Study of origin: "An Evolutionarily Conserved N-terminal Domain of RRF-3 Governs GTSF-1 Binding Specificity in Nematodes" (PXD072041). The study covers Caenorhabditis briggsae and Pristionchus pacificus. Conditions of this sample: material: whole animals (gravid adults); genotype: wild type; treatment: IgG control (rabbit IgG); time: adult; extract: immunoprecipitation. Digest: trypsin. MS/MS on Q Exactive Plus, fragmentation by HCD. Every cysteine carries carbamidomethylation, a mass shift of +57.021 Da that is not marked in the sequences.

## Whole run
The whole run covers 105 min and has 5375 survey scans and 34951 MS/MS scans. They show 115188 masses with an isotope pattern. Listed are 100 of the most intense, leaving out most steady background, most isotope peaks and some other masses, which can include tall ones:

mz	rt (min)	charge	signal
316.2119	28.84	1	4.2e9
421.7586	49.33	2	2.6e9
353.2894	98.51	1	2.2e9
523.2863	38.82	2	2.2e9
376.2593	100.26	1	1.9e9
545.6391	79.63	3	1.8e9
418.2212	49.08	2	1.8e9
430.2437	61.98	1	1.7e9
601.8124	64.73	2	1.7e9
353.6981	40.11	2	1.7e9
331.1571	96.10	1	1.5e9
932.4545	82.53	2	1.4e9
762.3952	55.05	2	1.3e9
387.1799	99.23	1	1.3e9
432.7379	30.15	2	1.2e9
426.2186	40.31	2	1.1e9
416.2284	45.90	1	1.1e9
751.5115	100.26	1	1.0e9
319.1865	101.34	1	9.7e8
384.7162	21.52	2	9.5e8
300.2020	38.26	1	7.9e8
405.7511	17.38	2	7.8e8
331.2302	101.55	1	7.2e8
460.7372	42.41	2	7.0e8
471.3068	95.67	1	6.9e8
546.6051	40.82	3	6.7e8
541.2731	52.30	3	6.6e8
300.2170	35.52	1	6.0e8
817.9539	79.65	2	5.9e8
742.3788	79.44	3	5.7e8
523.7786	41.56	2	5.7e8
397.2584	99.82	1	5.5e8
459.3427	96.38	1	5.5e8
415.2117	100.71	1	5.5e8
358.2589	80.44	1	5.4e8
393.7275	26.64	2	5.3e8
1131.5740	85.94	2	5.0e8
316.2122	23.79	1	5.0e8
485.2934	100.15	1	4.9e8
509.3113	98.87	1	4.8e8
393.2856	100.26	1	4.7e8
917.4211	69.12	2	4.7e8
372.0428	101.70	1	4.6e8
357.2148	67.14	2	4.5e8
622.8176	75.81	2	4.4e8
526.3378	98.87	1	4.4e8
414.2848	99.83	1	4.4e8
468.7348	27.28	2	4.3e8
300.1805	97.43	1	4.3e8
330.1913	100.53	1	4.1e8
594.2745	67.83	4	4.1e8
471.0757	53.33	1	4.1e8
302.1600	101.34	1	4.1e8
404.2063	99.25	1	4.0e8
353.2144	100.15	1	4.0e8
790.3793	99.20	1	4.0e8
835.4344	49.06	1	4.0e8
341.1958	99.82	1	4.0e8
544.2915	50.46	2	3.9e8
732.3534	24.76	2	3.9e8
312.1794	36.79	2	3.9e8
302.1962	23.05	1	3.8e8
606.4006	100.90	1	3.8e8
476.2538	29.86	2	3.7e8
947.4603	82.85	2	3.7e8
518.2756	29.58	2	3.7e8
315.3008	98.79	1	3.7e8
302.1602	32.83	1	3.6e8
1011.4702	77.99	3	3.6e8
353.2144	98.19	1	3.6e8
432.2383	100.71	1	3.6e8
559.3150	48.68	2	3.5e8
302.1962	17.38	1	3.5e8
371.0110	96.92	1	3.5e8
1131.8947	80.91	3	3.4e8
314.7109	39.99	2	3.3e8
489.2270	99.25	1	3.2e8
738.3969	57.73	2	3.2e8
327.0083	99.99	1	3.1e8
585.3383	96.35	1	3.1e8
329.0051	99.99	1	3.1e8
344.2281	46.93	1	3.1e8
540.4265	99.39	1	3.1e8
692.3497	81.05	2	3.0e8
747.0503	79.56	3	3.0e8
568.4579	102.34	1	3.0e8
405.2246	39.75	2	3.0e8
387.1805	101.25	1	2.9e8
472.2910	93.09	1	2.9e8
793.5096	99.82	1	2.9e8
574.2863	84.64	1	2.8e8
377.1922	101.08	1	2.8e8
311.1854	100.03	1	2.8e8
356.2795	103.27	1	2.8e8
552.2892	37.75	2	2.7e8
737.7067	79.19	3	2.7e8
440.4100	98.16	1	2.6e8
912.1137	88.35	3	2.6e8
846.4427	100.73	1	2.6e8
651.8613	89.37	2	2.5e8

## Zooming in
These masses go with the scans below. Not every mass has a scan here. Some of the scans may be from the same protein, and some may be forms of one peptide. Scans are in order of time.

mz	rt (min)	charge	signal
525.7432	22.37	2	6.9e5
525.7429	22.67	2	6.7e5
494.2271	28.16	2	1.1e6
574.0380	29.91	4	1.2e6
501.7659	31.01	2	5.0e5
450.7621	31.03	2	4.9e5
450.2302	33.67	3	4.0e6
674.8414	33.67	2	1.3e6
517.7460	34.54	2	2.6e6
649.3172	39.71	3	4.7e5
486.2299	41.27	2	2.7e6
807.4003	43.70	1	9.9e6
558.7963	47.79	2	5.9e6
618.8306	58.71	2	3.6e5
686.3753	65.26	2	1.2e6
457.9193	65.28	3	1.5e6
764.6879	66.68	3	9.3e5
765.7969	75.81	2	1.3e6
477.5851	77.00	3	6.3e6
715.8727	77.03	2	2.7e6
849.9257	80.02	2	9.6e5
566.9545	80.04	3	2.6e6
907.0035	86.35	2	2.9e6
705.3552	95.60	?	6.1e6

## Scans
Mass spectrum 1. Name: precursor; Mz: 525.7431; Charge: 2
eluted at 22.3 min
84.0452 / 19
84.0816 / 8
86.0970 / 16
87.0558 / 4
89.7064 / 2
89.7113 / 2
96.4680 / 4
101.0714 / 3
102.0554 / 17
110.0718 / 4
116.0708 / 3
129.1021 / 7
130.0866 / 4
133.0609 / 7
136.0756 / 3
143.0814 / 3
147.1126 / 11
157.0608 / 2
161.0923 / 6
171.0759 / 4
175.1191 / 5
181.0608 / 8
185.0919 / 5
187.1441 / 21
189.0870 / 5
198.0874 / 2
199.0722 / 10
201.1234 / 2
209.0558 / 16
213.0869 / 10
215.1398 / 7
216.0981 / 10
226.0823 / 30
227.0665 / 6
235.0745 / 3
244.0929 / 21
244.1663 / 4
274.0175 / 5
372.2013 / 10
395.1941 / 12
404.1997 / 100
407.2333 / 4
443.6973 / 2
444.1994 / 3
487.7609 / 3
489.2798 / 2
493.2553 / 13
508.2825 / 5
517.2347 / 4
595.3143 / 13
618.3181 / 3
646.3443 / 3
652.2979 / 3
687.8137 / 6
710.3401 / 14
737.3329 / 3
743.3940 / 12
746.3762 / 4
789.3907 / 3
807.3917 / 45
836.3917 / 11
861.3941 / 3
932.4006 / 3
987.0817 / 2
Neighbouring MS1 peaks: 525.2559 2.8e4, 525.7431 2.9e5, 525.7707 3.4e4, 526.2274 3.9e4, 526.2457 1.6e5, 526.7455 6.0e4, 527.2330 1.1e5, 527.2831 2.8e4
Interpreted peaks: [(147.1126, "y1"), (407.2333, "y3"), (508.2825, "y4"), (595.3143, "y5"), (710.3401, "y6"), (807.3917, "y7"), (404.1997, "y7^2"), (244.0929, "b2"), (129.1021, "y1-18"), (130.0866, "y1-17"), (646.3443, "y6-64"), (743.3940, "y7-64"), (372.2013, "y7-64^2"), (395.1941, "y7-18^2"), (226.0823, "b2-18"), (227.0665, "b2-17"), (102.0554, "a1"), (216.0981, "a2"), (517.2347, "p-17^2"), (161.0923, "int(ST-28)"), (171.0759, "int(ST-18)"), (185.0919, "int(PD-28)"), (189.0870, "int(ST)"), (213.0869, "int(PD)"), (84.0452, "immonium E-18"), (84.0816, "immonium K-17"), (86.0970, "immonium L/I"), (87.0558, "immonium N")]
First choice: ENPDSTM[Oxidation]IK
Posterior probability: 99%
Competing matches: none close
Source protein: Nkb-3 (WBGene00089618, A0A2A6BG96, Pristionchus pacificus)

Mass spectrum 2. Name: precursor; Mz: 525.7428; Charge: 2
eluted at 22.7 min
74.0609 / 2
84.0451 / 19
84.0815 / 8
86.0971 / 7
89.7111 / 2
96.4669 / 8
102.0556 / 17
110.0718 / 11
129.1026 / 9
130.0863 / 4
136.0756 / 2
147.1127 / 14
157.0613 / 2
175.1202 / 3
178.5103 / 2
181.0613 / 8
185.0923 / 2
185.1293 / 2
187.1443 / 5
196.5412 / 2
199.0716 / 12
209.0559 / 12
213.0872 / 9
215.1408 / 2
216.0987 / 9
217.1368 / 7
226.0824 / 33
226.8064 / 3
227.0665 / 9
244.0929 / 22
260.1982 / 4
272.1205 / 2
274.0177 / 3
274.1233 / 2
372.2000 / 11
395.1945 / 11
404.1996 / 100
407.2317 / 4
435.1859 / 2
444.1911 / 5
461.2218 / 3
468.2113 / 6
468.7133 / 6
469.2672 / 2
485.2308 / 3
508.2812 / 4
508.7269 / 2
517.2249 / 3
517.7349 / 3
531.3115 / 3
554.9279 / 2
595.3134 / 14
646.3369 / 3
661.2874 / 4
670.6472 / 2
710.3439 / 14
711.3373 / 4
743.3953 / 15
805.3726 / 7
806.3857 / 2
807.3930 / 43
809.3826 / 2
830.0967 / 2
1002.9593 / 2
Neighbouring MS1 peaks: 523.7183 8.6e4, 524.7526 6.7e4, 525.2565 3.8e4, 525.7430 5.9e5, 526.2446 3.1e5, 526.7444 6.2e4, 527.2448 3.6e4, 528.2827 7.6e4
The same precursor as scan 1 and at about the same time. Recurring here: scan 1's b2, y1, y3, y4, y5, y6, y7 and y7^2.
Interpreted peaks: [(147.1127, "y1"), (260.1982, "y2"), (407.2317, "y3"), (508.2812, "y4"), (595.3134, "y5"), (710.3439, "y6"), (807.3930, "y7"), (404.1996, "y7^2"), (461.2218, "y8^2"), (244.0929, "b2"), (129.1026, "y1-18"), (130.0863, "y1-17"), (531.3115, "y5-64"), (743.3953, "y7-64"), (372.2000, "y7-64^2"), (395.1945, "y7-18^2"), (226.0824, "b2-18"), (227.0665, "b2-17"), (102.0556, "a1"), (216.0987, "a2"), (517.2249, "p-17^2"), (185.0923, "int(PD-28)"), (213.0872, "int(PD)"), (661.2874, "int(PDSTM[Oxidation]I)"), (74.0609, "immonium T"), (84.0451, "immonium E-18"), (84.0815, "immonium K-17"), (86.0971, "immonium L/I")]
First choice: ENPDSTM[Oxidation]IK
Posterior probability: 99%
Competing matches: none close
Source protein: Nkb-3 (WBGene00089618, A0A2A6BG96, Pristionchus pacificus)

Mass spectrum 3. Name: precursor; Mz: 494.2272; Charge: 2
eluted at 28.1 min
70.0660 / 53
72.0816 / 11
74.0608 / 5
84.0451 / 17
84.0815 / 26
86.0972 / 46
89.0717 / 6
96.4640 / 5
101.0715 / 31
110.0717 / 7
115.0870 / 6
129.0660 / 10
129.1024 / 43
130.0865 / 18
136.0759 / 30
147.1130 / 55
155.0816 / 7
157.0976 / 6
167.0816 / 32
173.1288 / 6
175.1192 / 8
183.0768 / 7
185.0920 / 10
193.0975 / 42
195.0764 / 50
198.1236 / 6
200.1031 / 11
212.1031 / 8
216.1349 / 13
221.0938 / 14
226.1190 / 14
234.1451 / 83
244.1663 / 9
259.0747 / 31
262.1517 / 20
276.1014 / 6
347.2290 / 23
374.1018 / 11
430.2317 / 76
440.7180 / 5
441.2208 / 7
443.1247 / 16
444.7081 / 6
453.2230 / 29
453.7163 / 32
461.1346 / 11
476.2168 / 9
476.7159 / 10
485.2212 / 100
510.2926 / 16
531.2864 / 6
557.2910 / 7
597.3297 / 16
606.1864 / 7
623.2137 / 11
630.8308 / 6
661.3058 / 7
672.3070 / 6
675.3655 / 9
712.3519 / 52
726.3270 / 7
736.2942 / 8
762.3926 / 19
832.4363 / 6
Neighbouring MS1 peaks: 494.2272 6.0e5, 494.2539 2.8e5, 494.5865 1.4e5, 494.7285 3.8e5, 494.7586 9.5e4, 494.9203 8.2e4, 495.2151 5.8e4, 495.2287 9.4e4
Interpreted peaks: [(147.1130, "y1"), (234.1451, "y2"), (347.2290, "y3"), (510.2926, "y4"), (597.3297, "y5"), (712.3519, "y6"), (276.1014, "b2"), (129.1024, "y1-18"), (130.0865, "y1-17"), (216.1349, "y2-18"), (212.1031, "b2-64"), (259.0747, "b2-17"), (374.1018, "b3-17"), (461.1346, "b4-17"), (623.2137, "b5-18"), (736.2942, "b6-18"), (101.0715, "a1"), (485.2212, "p-18^2"), (84.0451, "immonium Q-17"), (84.0815, "immonium K-17"), (86.0972, "immonium L/I"), (136.0759, "immonium Y")]
First choice: QM[Oxidation]DSYLSK
Posterior probability: 99%
Competing matches: none close
Source protein: Nkb-3 (WBGene00089618, A0A2A6BG96, Pristionchus pacificus)

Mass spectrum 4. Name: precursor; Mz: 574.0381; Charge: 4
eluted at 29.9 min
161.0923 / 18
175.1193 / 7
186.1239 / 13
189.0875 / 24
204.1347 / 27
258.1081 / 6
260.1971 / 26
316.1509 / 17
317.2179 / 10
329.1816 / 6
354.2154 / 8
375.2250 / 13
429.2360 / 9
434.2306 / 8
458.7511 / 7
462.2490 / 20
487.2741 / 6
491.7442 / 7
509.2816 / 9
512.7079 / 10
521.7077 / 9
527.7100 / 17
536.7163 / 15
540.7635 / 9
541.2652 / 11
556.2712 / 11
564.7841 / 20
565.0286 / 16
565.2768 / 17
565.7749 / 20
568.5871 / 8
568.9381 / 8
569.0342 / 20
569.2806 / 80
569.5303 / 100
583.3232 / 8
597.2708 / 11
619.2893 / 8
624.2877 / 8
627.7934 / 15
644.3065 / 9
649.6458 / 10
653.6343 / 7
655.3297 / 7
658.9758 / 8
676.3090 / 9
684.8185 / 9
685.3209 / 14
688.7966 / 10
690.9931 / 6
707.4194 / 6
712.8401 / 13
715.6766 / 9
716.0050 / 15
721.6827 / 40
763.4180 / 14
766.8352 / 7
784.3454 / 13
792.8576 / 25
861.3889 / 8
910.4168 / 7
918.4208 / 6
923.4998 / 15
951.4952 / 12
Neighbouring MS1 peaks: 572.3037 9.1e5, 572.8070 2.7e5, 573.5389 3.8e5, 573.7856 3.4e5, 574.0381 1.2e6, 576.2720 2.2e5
Interpreted peaks: [(204.1347, "y2"), (317.2179, "y3"), (583.3232, "y5"), (923.4998, "y8"), (462.2490, "y8^2"), (655.3297, "y12^2"), (712.8401, "y13^2"), (792.8576, "y14^2"), (861.3889, "y15^2"), (721.6827, "y20^3"), (186.1239, "b2"), (707.4194, "b7"), (354.2154, "b7^2"), (434.2306, "b8^2"), (491.7442, "b9^2"), (627.7934, "b12^2"), (684.8185, "b13^2"), (658.9758, "b18^3"), (715.6766, "b20^3"), (784.3454, "y14-17^2"), (619.2893, "b12-17^2"), (676.3090, "b13-17^2"), (910.4168, "b17-18^2"), (569.0342, "p-18^4"), (569.2806, "p-17^4"), (329.1816, "int(GSIA)"), (569.5303, "p-17^4 iso1"), (685.3209, "b13^2 iso1"), (716.0050, "b20^3 iso1")]
First choice: KGSIALHCDGTNNPDKEHIGK via the M+2 peak
Posterior probability: 99%
Competing matches: none close
Source protein: Nkb-3 (WBGene00089618, A0A2A6BG96, Pristionchus pacificus)

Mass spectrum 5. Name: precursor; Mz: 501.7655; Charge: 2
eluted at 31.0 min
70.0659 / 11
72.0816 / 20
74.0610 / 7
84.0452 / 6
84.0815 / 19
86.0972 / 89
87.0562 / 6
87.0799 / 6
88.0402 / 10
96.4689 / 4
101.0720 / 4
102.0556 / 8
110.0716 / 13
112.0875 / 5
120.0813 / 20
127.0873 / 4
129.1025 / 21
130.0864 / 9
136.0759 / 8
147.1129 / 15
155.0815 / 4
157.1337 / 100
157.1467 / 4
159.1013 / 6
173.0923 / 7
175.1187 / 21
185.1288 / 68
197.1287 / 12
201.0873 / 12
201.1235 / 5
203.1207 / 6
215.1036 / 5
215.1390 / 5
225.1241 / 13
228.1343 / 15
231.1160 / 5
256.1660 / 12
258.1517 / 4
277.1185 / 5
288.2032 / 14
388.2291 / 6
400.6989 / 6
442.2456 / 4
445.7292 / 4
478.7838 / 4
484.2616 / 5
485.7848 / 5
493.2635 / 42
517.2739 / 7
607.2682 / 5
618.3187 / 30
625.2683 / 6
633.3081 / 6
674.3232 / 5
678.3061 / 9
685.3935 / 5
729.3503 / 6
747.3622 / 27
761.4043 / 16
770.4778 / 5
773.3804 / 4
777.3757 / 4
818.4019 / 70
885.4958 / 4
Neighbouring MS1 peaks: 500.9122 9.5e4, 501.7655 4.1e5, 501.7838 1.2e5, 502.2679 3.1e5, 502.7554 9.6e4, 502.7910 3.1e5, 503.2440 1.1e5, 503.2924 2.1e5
Interpreted peaks: [(175.1187, "y1"), (388.2291, "y3"), (517.2739, "y4"), (618.3187, "y5"), (747.3622, "y6"), (818.4019, "y7"), (185.1288, "b2"), (256.1660, "b3"), (729.3503, "b7"), (400.6989, "y7-18^2"), (157.1337, "a2"), (173.0923, "int(AE-28)"), (201.0873, "int(AE)"), (72.0816, "immonium V"), (74.0610, "immonium T"), (84.0452, "immonium E-18"), (86.0972, "immonium L/I"), (87.0562, "immonium N"), (102.0556, "immonium E"), (112.0875, "immonium R-17")]
First choice: ALAETENVR
Posterior probability: 99%
Competing matches: none close
Source protein: GrpE protein homolog (WBGene00090521, A0A2A6BQZ0, Pristionchus pacificus)

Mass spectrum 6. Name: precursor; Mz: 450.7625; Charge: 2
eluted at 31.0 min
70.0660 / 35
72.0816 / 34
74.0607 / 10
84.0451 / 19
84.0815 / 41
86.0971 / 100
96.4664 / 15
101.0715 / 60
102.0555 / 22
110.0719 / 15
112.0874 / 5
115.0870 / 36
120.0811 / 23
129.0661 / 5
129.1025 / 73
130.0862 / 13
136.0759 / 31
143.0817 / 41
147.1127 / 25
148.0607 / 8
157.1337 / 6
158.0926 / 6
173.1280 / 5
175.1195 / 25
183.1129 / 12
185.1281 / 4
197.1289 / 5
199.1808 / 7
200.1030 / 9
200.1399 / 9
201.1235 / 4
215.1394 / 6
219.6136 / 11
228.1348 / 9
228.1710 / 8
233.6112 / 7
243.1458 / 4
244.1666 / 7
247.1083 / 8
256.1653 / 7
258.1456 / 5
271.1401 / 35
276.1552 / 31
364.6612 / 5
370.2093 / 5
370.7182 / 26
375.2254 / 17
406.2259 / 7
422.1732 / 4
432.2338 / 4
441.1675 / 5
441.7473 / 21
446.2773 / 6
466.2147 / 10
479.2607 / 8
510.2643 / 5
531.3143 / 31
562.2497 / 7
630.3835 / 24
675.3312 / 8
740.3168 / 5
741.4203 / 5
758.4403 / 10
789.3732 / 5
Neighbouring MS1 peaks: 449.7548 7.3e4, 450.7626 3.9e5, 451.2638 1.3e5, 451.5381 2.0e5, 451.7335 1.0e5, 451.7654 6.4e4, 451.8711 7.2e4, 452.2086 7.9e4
Interpreted peaks: [(148.0607, "y1"), (276.1552, "y2"), (375.2254, "y3"), (531.3143, "y5"), (630.3835, "y6"), (758.4403, "y7"), (143.0817, "b2"), (271.1401, "b3"), (370.2093, "b4"), (258.1456, "y2-18"), (741.4203, "y7-17"), (370.7182, "y7-18^2"), (115.0870, "a2"), (243.1458, "a3"), (256.1653, "int(VGV)"), (72.0816, "immonium V"), (84.0451, "immonium E-18"), (84.0815, "immonium K-17"), (101.0715, "immonium Q"), (102.0555, "immonium E")]
First choice: AAQVGVVKE
Posterior probability: 99%
Competing matches: none close
Source protein: GrpE protein homolog (WBGene00090521, A0A2A6BQZ0, Pristionchus pacificus)

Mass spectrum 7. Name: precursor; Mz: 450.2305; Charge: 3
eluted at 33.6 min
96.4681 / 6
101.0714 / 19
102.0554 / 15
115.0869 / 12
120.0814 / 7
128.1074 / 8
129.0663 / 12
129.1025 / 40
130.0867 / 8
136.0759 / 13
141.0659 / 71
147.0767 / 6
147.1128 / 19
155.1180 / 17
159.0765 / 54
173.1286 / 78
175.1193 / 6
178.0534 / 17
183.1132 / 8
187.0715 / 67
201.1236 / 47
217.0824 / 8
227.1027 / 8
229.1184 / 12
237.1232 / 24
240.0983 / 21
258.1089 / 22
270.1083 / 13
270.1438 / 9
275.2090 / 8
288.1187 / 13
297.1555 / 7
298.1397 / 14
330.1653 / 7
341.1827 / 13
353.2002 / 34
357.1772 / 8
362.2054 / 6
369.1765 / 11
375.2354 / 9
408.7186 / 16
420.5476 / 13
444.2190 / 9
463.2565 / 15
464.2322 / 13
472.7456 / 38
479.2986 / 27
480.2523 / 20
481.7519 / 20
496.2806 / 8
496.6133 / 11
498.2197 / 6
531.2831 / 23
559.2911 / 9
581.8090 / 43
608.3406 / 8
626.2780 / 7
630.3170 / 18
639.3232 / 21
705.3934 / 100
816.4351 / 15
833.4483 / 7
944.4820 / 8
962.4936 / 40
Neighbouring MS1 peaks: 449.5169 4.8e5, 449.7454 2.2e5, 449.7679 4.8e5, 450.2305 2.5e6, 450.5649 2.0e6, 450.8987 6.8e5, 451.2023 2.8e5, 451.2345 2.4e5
Interpreted peaks: [(147.1128, "y1"), (275.2090, "y2"), (479.2986, "y4"), (608.3406, "y5"), (705.3934, "y6"), (353.2002, "y6^2"), (833.4483, "y7"), (962.4936, "y8"), (481.7519, "y8^2"), (531.2831, "y9^2"), (581.8090, "y10^2"), (639.3232, "y11^2"), (187.0715, "b2"), (288.1187, "b3"), (129.1025, "y1-18"), (130.0867, "y1-17"), (408.7186, "y7-17^2"), (944.4820, "y8-18"), (472.7456, "y8-18^2"), (630.3170, "y11-18^2"), (270.1083, "b3-18"), (369.1765, "b4-18"), (498.2197, "b5-18"), (626.2780, "b6-18"), (159.0765, "a2"), (173.1286, "int(TV-28)"), (183.1132, "int(TV-18)"), (201.1236, "int(TV)"), (217.0824, "int(DT)"), (227.1027, "int(PE)"), (229.1184, "int(VE)"), (240.0983, "int(EQ-18)"), (258.1089, "int(EQ)"), (330.1653, "int(TVE)"), (357.1772, "int(VEQ)"), (559.2911, "int(PEGFK)"), (101.0714, "immonium Q"), (102.0554, "immonium E"), (120.0814, "immonium F")]
First choice: ADTVEQPEGFKK
Posterior probability: 99%
Competing matches: none close
Source protein: Nkb-3 (WBGene00089618, A0A2A6BG96, Pristionchus pacificus)

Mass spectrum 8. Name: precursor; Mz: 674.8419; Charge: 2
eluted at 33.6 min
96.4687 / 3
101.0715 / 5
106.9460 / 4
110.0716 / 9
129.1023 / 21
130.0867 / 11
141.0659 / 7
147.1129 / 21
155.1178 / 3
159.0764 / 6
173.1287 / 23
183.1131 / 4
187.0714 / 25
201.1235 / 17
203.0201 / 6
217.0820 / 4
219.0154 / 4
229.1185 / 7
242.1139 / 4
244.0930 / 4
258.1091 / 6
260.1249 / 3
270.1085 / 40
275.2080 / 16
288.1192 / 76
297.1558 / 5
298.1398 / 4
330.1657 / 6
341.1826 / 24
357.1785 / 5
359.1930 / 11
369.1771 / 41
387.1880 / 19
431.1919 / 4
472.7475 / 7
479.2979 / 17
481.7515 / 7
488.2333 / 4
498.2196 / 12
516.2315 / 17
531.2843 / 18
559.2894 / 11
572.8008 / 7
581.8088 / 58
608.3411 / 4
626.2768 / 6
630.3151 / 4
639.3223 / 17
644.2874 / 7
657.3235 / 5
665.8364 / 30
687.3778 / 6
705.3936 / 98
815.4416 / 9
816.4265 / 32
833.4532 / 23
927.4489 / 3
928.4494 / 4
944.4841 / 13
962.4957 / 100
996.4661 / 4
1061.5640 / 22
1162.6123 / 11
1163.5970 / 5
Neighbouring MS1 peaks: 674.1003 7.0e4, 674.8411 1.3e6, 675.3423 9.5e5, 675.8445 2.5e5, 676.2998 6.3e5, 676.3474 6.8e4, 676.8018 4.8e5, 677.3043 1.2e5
The same neutral mass as scan 7, at another charge and at about the same time. The peaks in common include that scan's y5, y6, y7, y8, y8^2, y9^2, y10^2 and y11^2.
Interpreted peaks: [(147.1129, "y1"), (275.2080, "y2"), (479.2979, "y4"), (608.3411, "y5"), (705.3936, "y6"), (833.4532, "y7"), (962.4957, "y8"), (481.7515, "y8^2"), (1061.5640, "y9"), (531.2843, "y9^2"), (1162.6123, "y10"), (581.8088, "y10^2"), (639.3223, "y11^2"), (187.0714, "b2"), (288.1192, "b3"), (387.1880, "b4"), (516.2315, "b5"), (644.2874, "b6"), (129.1023, "y1-18"), (130.0867, "y1-17"), (687.3778, "y6-18"), (815.4416, "y7-18"), (816.4265, "y7-17"), (944.4841, "y8-18"), (472.7475, "y8-18^2"), (572.8008, "y10-18^2"), (630.3151, "y11-18^2"), (270.1085, "b3-18"), (369.1771, "b4-18"), (498.2196, "b5-18"), (626.2768, "b6-18"), (159.0764, "a2"), (260.1249, "a3"), (359.1930, "a4"), (488.2333, "a5"), (665.8364, "p-18^2"), (173.1287, "int(TV-28)"), (183.1131, "int(TV-18)"), (201.1235, "int(TV)"), (217.0820, "int(DT)"), (229.1185, "int(VE)"), (258.1091, "int(EQ)"), (330.1657, "int(TVE)"), (357.1785, "int(VEQ)"), (431.1919, "int(PEGF)"), (559.2894, "int(PEGFK)"), (101.0715, "immonium Q")]
First choice: ADTVEQPEGFKK
Posterior probability: 99%
Competing matches: none close
Source protein: Nkb-3 (WBGene00089618, A0A2A6BG96, Pristionchus pacificus)

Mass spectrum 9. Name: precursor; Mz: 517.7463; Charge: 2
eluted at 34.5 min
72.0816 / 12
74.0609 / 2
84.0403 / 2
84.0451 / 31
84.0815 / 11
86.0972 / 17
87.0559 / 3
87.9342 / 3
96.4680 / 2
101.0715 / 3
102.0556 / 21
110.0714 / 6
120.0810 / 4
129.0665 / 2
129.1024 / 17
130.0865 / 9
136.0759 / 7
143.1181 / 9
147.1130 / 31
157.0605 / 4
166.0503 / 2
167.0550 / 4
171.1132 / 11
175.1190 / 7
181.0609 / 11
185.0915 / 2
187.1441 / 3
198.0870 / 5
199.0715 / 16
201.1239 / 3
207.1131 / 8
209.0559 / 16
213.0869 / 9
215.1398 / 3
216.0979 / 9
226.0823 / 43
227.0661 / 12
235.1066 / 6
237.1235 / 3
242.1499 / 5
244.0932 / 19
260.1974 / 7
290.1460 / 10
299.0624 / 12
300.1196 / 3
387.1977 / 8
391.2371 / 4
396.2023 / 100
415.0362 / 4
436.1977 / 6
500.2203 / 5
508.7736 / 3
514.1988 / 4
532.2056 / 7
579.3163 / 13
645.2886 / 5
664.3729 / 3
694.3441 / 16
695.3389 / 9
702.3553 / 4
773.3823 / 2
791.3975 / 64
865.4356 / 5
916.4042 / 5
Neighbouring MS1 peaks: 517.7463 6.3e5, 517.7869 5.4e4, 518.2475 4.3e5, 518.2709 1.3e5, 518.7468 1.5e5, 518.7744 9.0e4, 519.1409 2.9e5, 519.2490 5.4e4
Compared with scan 2, this peptide measures about 15.99 Da lighter. Recurring here: that scan's b2, y1 and y2. Moved by the same mass, divided by the ion's charge: scan 2's y3 to 391.2371, y5 to 579.3163, y6 to 694.3441, y7 to 791.3975, y7^2 to 396.2023.
Interpreted peaks: [(147.1130, "y1"), (260.1974, "y2"), (391.2371, "y3"), (579.3163, "y5"), (694.3441, "y6"), (791.3975, "y7"), (396.2023, "y7^2"), (244.0932, "b2"), (129.1024, "y1-18"), (130.0865, "y1-17"), (773.3823, "y7-18"), (387.1977, "y7-18^2"), (226.0823, "b2-18"), (227.0661, "b2-17"), (102.0556, "a1"), (216.0979, "a2"), (185.0915, "int(PD-28)"), (213.0869, "int(PD)"), (300.1196, "int(PDS)"), (532.2056, "int(PDSTM)"), (645.2886, "int(PDSTMI)"), (74.0609, "immonium T"), (84.0451, "immonium E-18"), (84.0815, "immonium K-17"), (86.0972, "immonium L/I"), (87.0559, "immonium N")]
First choice: ENPDSTMIK
Posterior probability: 99%
Competing matches: none close
Source protein: Nkb-3 (WBGene00089618, A0A2A6BG96, Pristionchus pacificus)

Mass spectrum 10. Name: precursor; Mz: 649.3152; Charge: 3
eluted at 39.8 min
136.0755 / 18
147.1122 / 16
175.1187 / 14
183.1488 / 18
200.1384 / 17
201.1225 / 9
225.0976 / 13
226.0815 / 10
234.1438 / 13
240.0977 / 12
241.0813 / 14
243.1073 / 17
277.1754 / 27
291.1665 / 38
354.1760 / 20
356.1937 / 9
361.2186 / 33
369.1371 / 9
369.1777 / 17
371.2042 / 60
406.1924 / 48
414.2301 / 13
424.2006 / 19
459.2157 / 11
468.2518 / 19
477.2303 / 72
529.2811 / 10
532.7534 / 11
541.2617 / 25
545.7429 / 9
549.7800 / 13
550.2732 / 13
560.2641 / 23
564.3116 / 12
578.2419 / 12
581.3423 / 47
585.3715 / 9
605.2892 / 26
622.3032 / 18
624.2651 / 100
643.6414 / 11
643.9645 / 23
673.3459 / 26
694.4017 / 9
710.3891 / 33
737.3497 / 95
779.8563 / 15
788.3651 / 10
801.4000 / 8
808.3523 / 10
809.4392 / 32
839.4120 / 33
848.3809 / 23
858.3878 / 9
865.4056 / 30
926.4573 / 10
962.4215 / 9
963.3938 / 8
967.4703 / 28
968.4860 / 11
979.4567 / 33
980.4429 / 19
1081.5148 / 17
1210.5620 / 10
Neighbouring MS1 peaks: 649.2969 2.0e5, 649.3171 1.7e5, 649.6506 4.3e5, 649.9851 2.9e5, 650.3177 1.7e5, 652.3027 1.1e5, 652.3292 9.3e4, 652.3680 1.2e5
Interpreted peaks: [(147.1122, "y1"), (234.1438, "y2"), (291.1665, "y3"), (406.1924, "y4"), (477.2303, "y5"), (624.2651, "y6"), (737.3497, "y7"), (369.1777, "y7^2"), (865.4056, "y8"), (979.4567, "y9"), (788.3651, "y14^2"), (200.1384, "b2"), (371.2042, "b4"), (468.2518, "b5"), (581.3423, "b6"), (710.3891, "b7"), (839.4120, "b8"), (967.4703, "b9"), (1081.5148, "b10"), (541.2617, "b10^2"), (605.2892, "b11^2"), (459.2157, "y5-18"), (560.2641, "y6-64"), (673.3459, "y7-64"), (848.3809, "y8-17"), (424.2006, "y8-18^2"), (962.4215, "y9-17"), (545.7429, "y10-17^2"), (779.8563, "y14-17^2"), (354.1760, "b4-17"), (564.3116, "b6-17"), (532.7534, "b10-17^2"), (643.6414, "p-17^3"), (243.1073, "int(QN)"), (356.1937, "int(NQL)")]
First choice: AKGNPIEEQNQLM[Oxidation]AN[Deamidated]GSK
Posterior probability: 99%
Competing matches: none close
Source protein: Nkb-3 (WBGene00089618, A0A2A6BG96, Pristionchus pacificus)

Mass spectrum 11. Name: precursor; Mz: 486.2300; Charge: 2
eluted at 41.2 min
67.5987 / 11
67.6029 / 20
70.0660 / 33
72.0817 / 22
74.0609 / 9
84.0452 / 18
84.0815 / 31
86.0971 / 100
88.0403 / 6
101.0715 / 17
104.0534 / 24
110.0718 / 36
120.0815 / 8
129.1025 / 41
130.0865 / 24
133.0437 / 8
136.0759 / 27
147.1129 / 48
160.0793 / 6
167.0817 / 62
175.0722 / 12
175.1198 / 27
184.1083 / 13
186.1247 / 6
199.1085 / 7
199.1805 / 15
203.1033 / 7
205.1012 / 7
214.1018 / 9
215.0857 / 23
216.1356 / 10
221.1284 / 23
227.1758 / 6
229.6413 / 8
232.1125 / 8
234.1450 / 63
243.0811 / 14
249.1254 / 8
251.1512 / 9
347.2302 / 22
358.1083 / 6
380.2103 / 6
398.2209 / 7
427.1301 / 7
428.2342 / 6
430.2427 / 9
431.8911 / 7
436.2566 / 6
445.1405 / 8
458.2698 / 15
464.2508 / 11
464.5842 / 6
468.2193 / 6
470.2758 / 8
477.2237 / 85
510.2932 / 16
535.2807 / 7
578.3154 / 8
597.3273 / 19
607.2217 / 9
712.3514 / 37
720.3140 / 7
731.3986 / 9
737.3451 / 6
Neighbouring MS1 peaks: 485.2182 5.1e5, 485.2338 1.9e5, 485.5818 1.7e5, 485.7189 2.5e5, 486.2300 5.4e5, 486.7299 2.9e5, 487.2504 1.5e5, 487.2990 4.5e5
Against scan 3, the neutral mass is about 15.99 Da lighter. Shared peaks include that scan's y1, y2, y3, y4, y5 and y6.
Interpreted peaks: [(147.1129, "y1"), (234.1450, "y2"), (347.2302, "y3"), (510.2932, "y4"), (597.3273, "y5"), (712.3514, "y6"), (129.1025, "y1-18"), (130.0865, "y1-17"), (216.1356, "y2-18"), (243.0811, "b2-17"), (358.1083, "b3-17"), (445.1405, "b4-17"), (607.2217, "b5-18"), (101.0715, "a1"), (232.1125, "a2"), (477.2237, "p-18^2"), (84.0452, "immonium Q-17"), (84.0815, "immonium K-17"), (86.0971, "immonium L/I"), (88.0403, "immonium D"), (104.0534, "immonium M"), (136.0759, "immonium Y")]
First choice: QMDSYLSK
Posterior probability: 99%
Competing matches: none close
Source protein: Nkb-3 (WBGene00089618, A0A2A6BG96, Pristionchus pacificus)

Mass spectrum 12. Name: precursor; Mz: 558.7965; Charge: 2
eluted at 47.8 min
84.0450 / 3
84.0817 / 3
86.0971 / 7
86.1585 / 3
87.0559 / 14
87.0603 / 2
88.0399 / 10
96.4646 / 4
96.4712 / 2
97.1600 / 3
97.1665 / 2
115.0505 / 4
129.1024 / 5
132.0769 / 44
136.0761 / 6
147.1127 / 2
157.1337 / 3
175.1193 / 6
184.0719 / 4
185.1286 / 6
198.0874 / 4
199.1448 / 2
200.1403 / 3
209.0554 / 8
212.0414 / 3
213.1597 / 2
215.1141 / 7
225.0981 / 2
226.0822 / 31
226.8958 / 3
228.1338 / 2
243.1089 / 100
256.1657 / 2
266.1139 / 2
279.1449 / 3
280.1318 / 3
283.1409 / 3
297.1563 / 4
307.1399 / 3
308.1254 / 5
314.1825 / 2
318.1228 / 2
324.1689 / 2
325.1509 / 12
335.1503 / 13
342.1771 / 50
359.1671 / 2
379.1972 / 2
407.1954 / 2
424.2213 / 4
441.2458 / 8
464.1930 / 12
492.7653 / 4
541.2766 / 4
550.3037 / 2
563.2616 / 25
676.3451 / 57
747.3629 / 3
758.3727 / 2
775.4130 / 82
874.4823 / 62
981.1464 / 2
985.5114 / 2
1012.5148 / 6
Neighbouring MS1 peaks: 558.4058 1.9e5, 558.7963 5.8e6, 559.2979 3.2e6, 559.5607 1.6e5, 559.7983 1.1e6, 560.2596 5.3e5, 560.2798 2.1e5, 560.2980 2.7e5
Interpreted peaks: [(175.1193, "y1"), (335.1503, "y2"), (464.1930, "y3"), (563.2616, "y4"), (676.3451, "y5"), (775.4130, "y6"), (874.4823, "y7"), (243.1089, "b2"), (342.1771, "b3"), (441.2458, "b4"), (318.1228, "y2-17"), (985.5114, "y8-17"), (492.7653, "y8-18^2"), (225.0981, "b2-18"), (226.0822, "b2-17"), (324.1689, "b3-18"), (325.1509, "b3-17"), (424.2213, "b4-17"), (87.0559, "a1"), (215.1141, "a2"), (314.1825, "a3"), (199.1448, "int(VV)"), (200.1403, "int(QV-28)"), (213.1597, "int(VL)"), (228.1338, "int(QV)"), (84.0450, "immonium E-18"), (86.0971, "immonium L/I")]
First choice: NQVVLVECR
Posterior probability: 99%
Competing matches: none close
Source protein: Nkb-3 (WBGene00089618, A0A2A6BG96, Pristionchus pacificus)

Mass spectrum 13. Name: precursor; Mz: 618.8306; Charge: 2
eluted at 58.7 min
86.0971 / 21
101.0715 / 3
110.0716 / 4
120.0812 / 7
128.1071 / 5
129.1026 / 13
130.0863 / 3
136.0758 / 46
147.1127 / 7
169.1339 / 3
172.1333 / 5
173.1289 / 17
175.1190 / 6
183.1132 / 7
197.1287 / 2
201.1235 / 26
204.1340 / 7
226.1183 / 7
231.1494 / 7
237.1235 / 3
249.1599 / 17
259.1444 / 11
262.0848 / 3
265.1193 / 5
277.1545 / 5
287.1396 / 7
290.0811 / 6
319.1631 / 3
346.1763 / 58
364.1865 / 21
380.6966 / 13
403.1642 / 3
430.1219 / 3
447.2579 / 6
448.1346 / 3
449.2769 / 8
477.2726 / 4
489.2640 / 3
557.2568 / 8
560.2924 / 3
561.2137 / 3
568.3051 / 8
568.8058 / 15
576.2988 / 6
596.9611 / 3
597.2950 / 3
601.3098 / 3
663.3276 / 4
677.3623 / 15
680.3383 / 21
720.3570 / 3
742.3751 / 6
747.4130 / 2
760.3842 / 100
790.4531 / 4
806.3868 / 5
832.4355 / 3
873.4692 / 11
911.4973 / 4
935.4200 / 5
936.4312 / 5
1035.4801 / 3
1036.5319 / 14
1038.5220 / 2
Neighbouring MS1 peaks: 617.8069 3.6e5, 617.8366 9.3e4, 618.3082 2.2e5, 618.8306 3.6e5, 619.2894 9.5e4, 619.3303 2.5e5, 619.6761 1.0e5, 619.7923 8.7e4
Interpreted peaks: [(147.1127, "y1"), (204.1340, "y2"), (319.1631, "y3"), (489.2640, "y5"), (576.2988, "y6"), (663.3276, "y7"), (760.3842, "y8"), (380.6966, "y8^2"), (873.4692, "y9"), (1036.5319, "y10"), (201.1235, "b2"), (364.1865, "b3"), (477.2726, "b4"), (129.1026, "y1-18"), (130.0863, "y1-17"), (742.3751, "y8-18"), (560.2924, "y11-18^2"), (183.1132, "b2-18"), (346.1763, "b3-18"), (173.1289, "a2"), (449.2769, "a4"), (237.1235, "int(TY-28)"), (249.1599, "int(YI-28)"), (265.1193, "int(TY)"), (277.1545, "int(YI)"), (557.2568, "int(PSSGID)"), (86.0971, "immonium L/I"), (136.0758, "immonium Y")]
First choice: VTYIPSSGIDGK
Posterior probability: 99%
Competing matches: none close
Source protein: Nkb-3 (WBGene00089618, A0A2A6BG96, Pristionchus pacificus)

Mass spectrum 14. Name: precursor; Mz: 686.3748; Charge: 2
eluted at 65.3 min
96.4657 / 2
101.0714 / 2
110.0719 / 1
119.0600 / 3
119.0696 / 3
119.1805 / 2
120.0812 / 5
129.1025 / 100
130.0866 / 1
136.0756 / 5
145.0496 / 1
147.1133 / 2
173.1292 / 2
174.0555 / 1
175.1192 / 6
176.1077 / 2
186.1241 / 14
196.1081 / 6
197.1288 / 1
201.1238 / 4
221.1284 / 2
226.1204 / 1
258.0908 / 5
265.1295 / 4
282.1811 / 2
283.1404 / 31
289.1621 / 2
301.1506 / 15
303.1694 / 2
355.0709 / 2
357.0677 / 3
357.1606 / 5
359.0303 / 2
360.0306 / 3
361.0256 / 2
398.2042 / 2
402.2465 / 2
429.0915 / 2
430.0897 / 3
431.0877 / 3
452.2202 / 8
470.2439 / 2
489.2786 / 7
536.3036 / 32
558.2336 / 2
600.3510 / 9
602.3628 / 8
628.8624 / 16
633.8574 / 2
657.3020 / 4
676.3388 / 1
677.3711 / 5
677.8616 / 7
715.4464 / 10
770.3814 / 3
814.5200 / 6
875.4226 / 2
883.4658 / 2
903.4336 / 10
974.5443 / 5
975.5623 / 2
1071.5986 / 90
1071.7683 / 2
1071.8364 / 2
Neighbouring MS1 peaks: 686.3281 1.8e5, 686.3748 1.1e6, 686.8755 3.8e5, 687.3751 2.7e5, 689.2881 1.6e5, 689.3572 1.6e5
Interpreted peaks: [(175.1192, "y1"), (289.1621, "y2"), (402.2465, "y3"), (489.2786, "y4"), (602.3628, "y5"), (715.4464, "y6"), (814.5200, "y7"), (974.5443, "y8"), (1071.5986, "y9"), (536.3036, "y9^2"), (600.3510, "y10^2"), (628.8624, "y11^2"), (301.1506, "b3"), (398.2042, "b4"), (558.2336, "b5"), (657.3020, "b6"), (770.3814, "b7"), (883.4658, "b8"), (283.1404, "b3-18"), (677.3711, "p-18^2"), (677.8616, "p-17^2"), (173.1292, "int(LS-28)"), (186.1241, "int(GK)"), (201.1238, "int(LS)"), (258.0908, "int(PC)"), (357.1606, "int(PCV)"), (470.2439, "int(PCVI)")]
First choice: DGKPCVILSLNR
Posterior probability: 99%
Competing matches: none close
Source protein: Nkb-3 (WBGene00089618, A0A2A6BG96, Pristionchus pacificus)

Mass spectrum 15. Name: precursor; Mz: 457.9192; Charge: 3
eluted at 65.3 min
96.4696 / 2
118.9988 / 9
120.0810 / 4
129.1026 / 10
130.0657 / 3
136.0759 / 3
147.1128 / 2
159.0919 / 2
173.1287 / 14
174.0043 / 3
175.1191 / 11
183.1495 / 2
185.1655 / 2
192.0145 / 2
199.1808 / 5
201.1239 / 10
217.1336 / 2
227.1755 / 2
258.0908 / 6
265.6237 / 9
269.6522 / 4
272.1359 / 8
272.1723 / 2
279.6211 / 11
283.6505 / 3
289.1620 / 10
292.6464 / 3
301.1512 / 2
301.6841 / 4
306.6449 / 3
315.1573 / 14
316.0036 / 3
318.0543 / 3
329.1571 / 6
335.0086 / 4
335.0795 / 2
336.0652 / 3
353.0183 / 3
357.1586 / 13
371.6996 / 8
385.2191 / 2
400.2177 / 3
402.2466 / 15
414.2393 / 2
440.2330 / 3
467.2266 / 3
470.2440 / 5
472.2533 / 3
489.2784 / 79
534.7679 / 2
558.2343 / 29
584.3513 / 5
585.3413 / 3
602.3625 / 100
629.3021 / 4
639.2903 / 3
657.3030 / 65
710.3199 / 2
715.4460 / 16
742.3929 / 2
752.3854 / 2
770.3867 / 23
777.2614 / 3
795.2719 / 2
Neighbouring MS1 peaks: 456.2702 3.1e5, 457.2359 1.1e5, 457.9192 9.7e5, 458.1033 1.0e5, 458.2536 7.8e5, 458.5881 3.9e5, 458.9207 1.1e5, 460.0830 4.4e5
Same neutral mass as scan 14, in a different charge state and at about the same time. Shared peaks include that scan's b6, b7, y1, y2, y3, y4, y5 and y6.
Interpreted peaks: [(175.1191, "y1"), (289.1620, "y2"), (402.2466, "y3"), (489.2784, "y4"), (602.3625, "y5"), (301.6841, "y5^2"), (715.4460, "y6"), (301.1512, "b3"), (558.2343, "b5"), (279.6211, "b5^2"), (657.3030, "b6"), (329.1571, "b6^2"), (770.3867, "b7"), (272.1359, "y2-17"), (385.2191, "y3-17"), (472.2533, "y4-17"), (584.3513, "y5-18"), (585.3413, "y5-17"), (639.2903, "b6-18"), (742.3929, "a7"), (173.1287, "int(LS-28)"), (199.1808, "int(IL-28)"), (201.1239, "int(LS)"), (227.1755, "int(IL)"), (258.0908, "int(PC)"), (357.1586, "int(PCV)"), (470.2440, "int(PCVI)")]
First choice: DGKPCVILSLNR
Posterior probability: 99%
Competing matches: none close
Source protein: Nkb-3 (WBGene00089618, A0A2A6BG96, Pristionchus pacificus)

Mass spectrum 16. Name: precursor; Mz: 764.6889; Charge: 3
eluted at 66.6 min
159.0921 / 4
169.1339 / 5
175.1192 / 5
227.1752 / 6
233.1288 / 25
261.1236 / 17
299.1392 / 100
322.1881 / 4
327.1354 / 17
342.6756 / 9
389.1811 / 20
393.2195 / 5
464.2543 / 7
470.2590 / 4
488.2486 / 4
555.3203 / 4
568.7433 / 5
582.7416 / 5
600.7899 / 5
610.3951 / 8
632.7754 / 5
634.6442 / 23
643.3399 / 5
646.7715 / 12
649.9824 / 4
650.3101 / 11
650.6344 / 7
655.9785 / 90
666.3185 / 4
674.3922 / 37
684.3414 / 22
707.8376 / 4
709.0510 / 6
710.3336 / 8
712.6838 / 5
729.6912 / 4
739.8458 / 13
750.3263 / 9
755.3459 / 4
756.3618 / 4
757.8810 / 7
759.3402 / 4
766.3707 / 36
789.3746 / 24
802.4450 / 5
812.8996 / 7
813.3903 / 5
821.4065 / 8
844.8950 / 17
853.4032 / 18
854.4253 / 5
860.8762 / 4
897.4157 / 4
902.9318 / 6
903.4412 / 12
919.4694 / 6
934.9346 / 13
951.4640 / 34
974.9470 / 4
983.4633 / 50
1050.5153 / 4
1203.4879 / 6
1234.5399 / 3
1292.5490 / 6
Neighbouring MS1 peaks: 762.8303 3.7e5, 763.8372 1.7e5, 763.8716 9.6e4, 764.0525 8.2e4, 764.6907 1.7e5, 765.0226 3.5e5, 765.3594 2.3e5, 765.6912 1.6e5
Interpreted peaks: [(393.2195, "y3"), (464.2543, "y4"), (674.3922, "y6"), (802.4450, "y7"), (470.2590, "y8^2"), (666.3185, "y11^2"), (739.8458, "y12^2"), (789.3746, "y13^2"), (853.4032, "y14^2"), (934.9346, "y15^2"), (983.4633, "y16^2"), (655.9785, "y16^3"), (710.3336, "y17^3"), (327.1354, "b2"), (610.3951, "y6-64"), (821.4065, "y14-64^2"), (844.8950, "y14-17^2"), (951.4640, "y16-64^2"), (974.9470, "y16-17^2"), (897.4157, "b7-64"), (299.1392, "a2"), (389.1811, "int(PYQ)"), (488.2486, "int(PYQV)")]
First choice: YYPYQVM[Oxidation]DNYHQPIAM[Oxidation]VK
Posterior probability: 99%
Competing matches: none close
Source protein: Nkb-3 (WBGene00089618, A0A2A6BG96, Pristionchus pacificus)

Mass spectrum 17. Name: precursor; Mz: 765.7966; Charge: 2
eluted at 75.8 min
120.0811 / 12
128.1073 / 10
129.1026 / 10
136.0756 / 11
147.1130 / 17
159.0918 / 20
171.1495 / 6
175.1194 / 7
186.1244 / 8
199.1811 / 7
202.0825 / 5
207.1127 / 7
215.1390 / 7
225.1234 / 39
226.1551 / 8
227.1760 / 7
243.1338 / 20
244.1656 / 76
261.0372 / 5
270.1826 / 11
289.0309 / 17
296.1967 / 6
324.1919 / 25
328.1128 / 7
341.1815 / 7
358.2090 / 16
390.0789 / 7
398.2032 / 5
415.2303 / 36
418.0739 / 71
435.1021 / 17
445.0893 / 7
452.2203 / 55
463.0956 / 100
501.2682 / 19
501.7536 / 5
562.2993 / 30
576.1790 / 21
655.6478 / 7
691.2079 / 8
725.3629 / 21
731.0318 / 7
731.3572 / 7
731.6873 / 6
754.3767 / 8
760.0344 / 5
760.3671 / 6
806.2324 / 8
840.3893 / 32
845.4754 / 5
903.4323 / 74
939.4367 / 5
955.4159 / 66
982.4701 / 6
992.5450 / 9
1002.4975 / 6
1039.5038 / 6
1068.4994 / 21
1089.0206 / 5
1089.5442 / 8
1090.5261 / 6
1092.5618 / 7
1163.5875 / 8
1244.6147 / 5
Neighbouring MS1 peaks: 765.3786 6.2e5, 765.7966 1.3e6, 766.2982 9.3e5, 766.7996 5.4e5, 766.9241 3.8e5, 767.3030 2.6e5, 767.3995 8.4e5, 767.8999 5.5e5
Interpreted peaks: nothing assigned
First choice: no confident match

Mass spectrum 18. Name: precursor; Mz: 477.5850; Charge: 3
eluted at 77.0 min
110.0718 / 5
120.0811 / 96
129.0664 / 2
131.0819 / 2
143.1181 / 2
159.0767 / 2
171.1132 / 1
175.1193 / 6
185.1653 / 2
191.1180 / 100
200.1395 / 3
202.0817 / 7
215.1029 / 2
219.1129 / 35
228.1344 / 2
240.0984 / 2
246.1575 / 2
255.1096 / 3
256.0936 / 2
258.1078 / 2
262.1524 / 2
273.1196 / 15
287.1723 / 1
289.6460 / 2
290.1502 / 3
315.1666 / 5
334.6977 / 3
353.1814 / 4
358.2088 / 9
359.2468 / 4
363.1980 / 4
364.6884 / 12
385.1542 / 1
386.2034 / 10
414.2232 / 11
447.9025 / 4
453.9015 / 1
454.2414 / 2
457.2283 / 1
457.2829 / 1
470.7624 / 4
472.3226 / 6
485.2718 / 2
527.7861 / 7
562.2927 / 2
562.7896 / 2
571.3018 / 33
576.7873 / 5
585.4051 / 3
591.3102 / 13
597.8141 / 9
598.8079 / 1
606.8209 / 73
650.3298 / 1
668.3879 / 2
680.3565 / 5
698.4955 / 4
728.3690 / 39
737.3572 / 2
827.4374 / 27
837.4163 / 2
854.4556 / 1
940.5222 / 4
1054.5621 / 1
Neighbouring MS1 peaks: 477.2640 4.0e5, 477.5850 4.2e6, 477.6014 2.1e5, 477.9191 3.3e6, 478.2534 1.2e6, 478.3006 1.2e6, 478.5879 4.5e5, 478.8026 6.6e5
Interpreted peaks: [(175.1193, "y1"), (262.1524, "y2"), (363.1980, "y3"), (591.3102, "y5"), (728.3690, "y6"), (364.6884, "y6^2"), (827.4374, "y7"), (414.2232, "y7^2"), (940.5222, "y8"), (470.7624, "y8^2"), (1054.5621, "y9"), (527.7861, "y9^2"), (571.3018, "y10^2"), (606.8209, "y11^2"), (680.3565, "y12^2"), (219.1129, "b2"), (290.1502, "b3"), (562.2927, "y10-18^2"), (562.7896, "y10-17^2"), (597.8141, "y11-18^2"), (576.7873, "b11-17^2"), (191.1180, "a2"), (131.0819, "int(AS-28)"), (159.0767, "int(AS)"), (200.1395, "int(NI-28)"), (202.0817, "int(SN)"), (228.1344, "int(NI)"), (255.1096, "int(ASN-18)"), (273.1196, "int(ASN)"), (315.1666, "int(SNI)"), (386.2034, "int(ASNI)"), (110.0718, "immonium H"), (120.0811, "immonium F")]
First choice: AFASNIVHDITSR
Posterior probability: 99%
Competing matches: none close
Source protein: Nkb-3 (WBGene00089618, A0A2A6BG96, Pristionchus pacificus)

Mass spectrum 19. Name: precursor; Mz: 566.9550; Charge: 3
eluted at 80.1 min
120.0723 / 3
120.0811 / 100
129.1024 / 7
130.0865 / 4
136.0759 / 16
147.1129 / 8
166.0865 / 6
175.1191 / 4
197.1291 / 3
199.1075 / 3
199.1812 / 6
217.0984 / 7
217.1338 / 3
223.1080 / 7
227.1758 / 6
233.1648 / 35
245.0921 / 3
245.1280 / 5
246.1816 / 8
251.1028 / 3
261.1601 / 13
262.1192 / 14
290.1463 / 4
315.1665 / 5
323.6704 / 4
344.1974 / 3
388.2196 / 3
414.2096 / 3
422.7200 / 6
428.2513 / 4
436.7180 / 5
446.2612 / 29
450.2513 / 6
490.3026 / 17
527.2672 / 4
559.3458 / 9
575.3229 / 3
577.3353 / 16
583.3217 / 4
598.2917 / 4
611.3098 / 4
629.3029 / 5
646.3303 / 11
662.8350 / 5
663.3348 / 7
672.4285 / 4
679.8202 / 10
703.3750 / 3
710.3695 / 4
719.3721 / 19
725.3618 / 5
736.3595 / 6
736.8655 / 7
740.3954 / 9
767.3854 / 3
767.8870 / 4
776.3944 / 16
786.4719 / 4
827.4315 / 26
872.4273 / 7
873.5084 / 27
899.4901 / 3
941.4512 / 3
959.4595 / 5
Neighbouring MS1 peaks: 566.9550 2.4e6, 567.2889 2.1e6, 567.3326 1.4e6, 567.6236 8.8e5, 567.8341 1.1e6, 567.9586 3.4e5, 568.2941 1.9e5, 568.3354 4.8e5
Interpreted peaks: [(147.1129, "y1"), (246.1816, "y2"), (197.1291, "y3^2"), (490.3026, "y4"), (577.3353, "y5"), (740.3954, "y6"), (827.4315, "y7"), (527.2672, "y9^2"), (662.8350, "y11^2"), (719.3721, "y12^2"), (776.3944, "y13^2"), (262.1192, "b2"), (646.3303, "b5"), (323.6704, "b5^2"), (872.4273, "b7"), (436.7180, "b7^2"), (959.4595, "b8"), (129.1024, "y1-18"), (130.0865, "y1-17"), (710.3695, "y12-18^2"), (767.3854, "y13-18^2"), (767.8870, "y13-17^2"), (245.0921, "b2-17"), (629.3029, "b5-17"), (941.4512, "b8-18"), (217.1338, "int(PF-28)"), (223.1080, "int(SY-28)"), (245.1280, "int(PF)"), (251.1028, "int(SY)"), (344.1974, "int(PFV)"), (120.0811, "immonium F"), (136.0759, "immonium Y"), (663.3348, "y11^2 iso1")]
First choice: FNIRDPESYSPFVK
Posterior probability: 99%
Competing matches: none close
Source protein: Nkb-3 (WBGene00089618, A0A2A6BG96, Pristionchus pacificus)
Apparently also in the isolation window: FLSNLIPTTK (2+), giving b2 261.1601, y4 446.2612, y5 559.3458, b5 575.3229, y6 672.4285, y7 786.4719, y8 873.5084

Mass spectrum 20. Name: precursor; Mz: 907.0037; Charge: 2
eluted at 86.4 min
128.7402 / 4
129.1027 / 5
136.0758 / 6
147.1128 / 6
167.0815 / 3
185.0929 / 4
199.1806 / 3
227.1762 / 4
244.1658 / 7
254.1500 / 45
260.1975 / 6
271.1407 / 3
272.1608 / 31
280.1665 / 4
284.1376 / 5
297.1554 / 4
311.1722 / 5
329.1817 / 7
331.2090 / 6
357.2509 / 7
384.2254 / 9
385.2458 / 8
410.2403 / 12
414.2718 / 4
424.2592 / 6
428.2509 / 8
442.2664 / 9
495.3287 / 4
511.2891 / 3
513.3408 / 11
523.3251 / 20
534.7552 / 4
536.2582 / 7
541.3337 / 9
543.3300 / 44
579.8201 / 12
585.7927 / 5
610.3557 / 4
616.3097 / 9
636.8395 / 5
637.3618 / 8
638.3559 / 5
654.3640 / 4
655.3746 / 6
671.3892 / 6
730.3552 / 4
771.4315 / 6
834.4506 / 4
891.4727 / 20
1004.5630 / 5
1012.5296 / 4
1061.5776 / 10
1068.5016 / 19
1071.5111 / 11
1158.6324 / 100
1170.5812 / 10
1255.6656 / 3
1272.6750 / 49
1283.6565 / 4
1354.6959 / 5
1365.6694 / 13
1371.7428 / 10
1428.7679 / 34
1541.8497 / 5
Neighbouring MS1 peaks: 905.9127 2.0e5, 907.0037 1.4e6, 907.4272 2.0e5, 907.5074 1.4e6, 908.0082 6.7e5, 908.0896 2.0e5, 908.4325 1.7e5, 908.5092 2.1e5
Interpreted peaks: [(147.1128, "y1"), (260.1975, "y2"), (543.3300, "y4"), (671.3892, "y5"), (834.4506, "y6"), (891.4727, "y7"), (1004.5630, "y8"), (1061.5776, "y9"), (1158.6324, "y10"), (579.8201, "y10^2"), (1272.6750, "y11"), (636.8395, "y11^2"), (1371.7428, "y12"), (1428.7679, "y13"), (1541.8497, "y14"), (771.4315, "y14^2"), (272.1608, "b3"), (385.2458, "b4"), (442.2664, "b5"), (541.3337, "b6"), (655.3746, "b7"), (129.1027, "y1-18"), (654.3640, "y5-17"), (254.1500, "b3-18"), (424.2592, "b5-18"), (523.3251, "b6-18"), (637.3618, "b7-18"), (638.3559, "b7-17"), (244.1658, "a3"), (357.2509, "a4"), (414.2718, "a5"), (513.3408, "a6"), (199.1806, "int(II-28)"), (227.1762, "int(II)"), (271.1407, "int(GVN)"), (284.1376, "int(PW)"), (311.1722, "int(VNP)"), (384.2254, "int(IGVN)"), (616.3097, "int(PGLGYQ)"), (136.0758, "immonium Y")]
First choice: GTIIGVNPGLGYQPWIK
Posterior probability: 99%
Competing matches: none close
Source protein: Nkb-3 (WBGene00089618, A0A2A6BG96, Pristionchus pacificus)

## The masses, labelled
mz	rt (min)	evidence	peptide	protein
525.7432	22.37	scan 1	ENPDSTM[Oxidation]IK	Nkb-3 (A0A2A6BG96)
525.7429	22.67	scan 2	ENPDSTM[Oxidation]IK	Nkb-3 (A0A2A6BG96)
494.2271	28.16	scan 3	QM[Oxidation]DSYLSK	Nkb-3 (A0A2A6BG96)
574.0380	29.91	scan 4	KGSIALHCDGTNNPDKEHIGK via the M+2 peak	Nkb-3 (A0A2A6BG96)
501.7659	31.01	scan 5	ALAETENVR	GrpE protein homolog (A0A2A6BQZ0)
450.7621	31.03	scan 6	AAQVGVVKE	GrpE protein homolog (A0A2A6BQZ0)
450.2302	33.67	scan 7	ADTVEQPEGFKK	Nkb-3 (A0A2A6BG96)
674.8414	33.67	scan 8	ADTVEQPEGFKK	Nkb-3 (A0A2A6BG96)
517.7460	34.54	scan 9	ENPDSTMIK	Nkb-3 (A0A2A6BG96)
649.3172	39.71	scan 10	AKGNPIEEQNQLM[Oxidation]AN[Deamidated]GSK	Nkb-3 (A0A2A6BG96)
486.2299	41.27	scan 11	QMDSYLSK	Nkb-3 (A0A2A6BG96)
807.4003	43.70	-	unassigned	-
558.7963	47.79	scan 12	NQVVLVECR	Nkb-3 (A0A2A6BG96)
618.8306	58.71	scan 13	VTYIPSSGIDGK	Nkb-3 (A0A2A6BG96)
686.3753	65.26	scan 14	DGKPCVILSLNR	Nkb-3 (A0A2A6BG96)
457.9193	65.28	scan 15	DGKPCVILSLNR	Nkb-3 (A0A2A6BG96)
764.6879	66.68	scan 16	YYPYQVM[Oxidation]DNYHQPIAM[Oxidation]VK	Nkb-3 (A0A2A6BG96)
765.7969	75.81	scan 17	unassigned	-
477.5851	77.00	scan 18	AFASNIVHDITSR	Nkb-3 (A0A2A6BG96)
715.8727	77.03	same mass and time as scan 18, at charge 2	AFASNIVHDITSR	Nkb-3 (A0A2A6BG96)
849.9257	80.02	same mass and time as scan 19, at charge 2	FNIRDPESYSPFVK	Nkb-3 (A0A2A6BG96)
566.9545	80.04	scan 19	FNIRDPESYSPFVK	Nkb-3 (A0A2A6BG96)
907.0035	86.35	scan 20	GTIIGVNPGLGYQPWIK	Nkb-3 (A0A2A6BG96)
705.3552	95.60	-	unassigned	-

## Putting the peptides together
- Scans 1, 2, 3, 4, 7, 8, 9, 10, 11, 12, 13, 14, 15, 16, 18, 19 and 20: 12 peptides of Nkb-3 (WBGene00089618, A0A2A6BG96, Pristionchus pacificus). These scans cover residues 2-31, 89-136, 186-197, 221-271 and 278-299 of its 320 residues.
- Scans 5 and 6: 2 peptides of GrpE protein homolog (WBGene00090521, A0A2A6BQZ0, Pristionchus pacificus). These scans cover residues 113-121 and 242-250 of its 250 residues.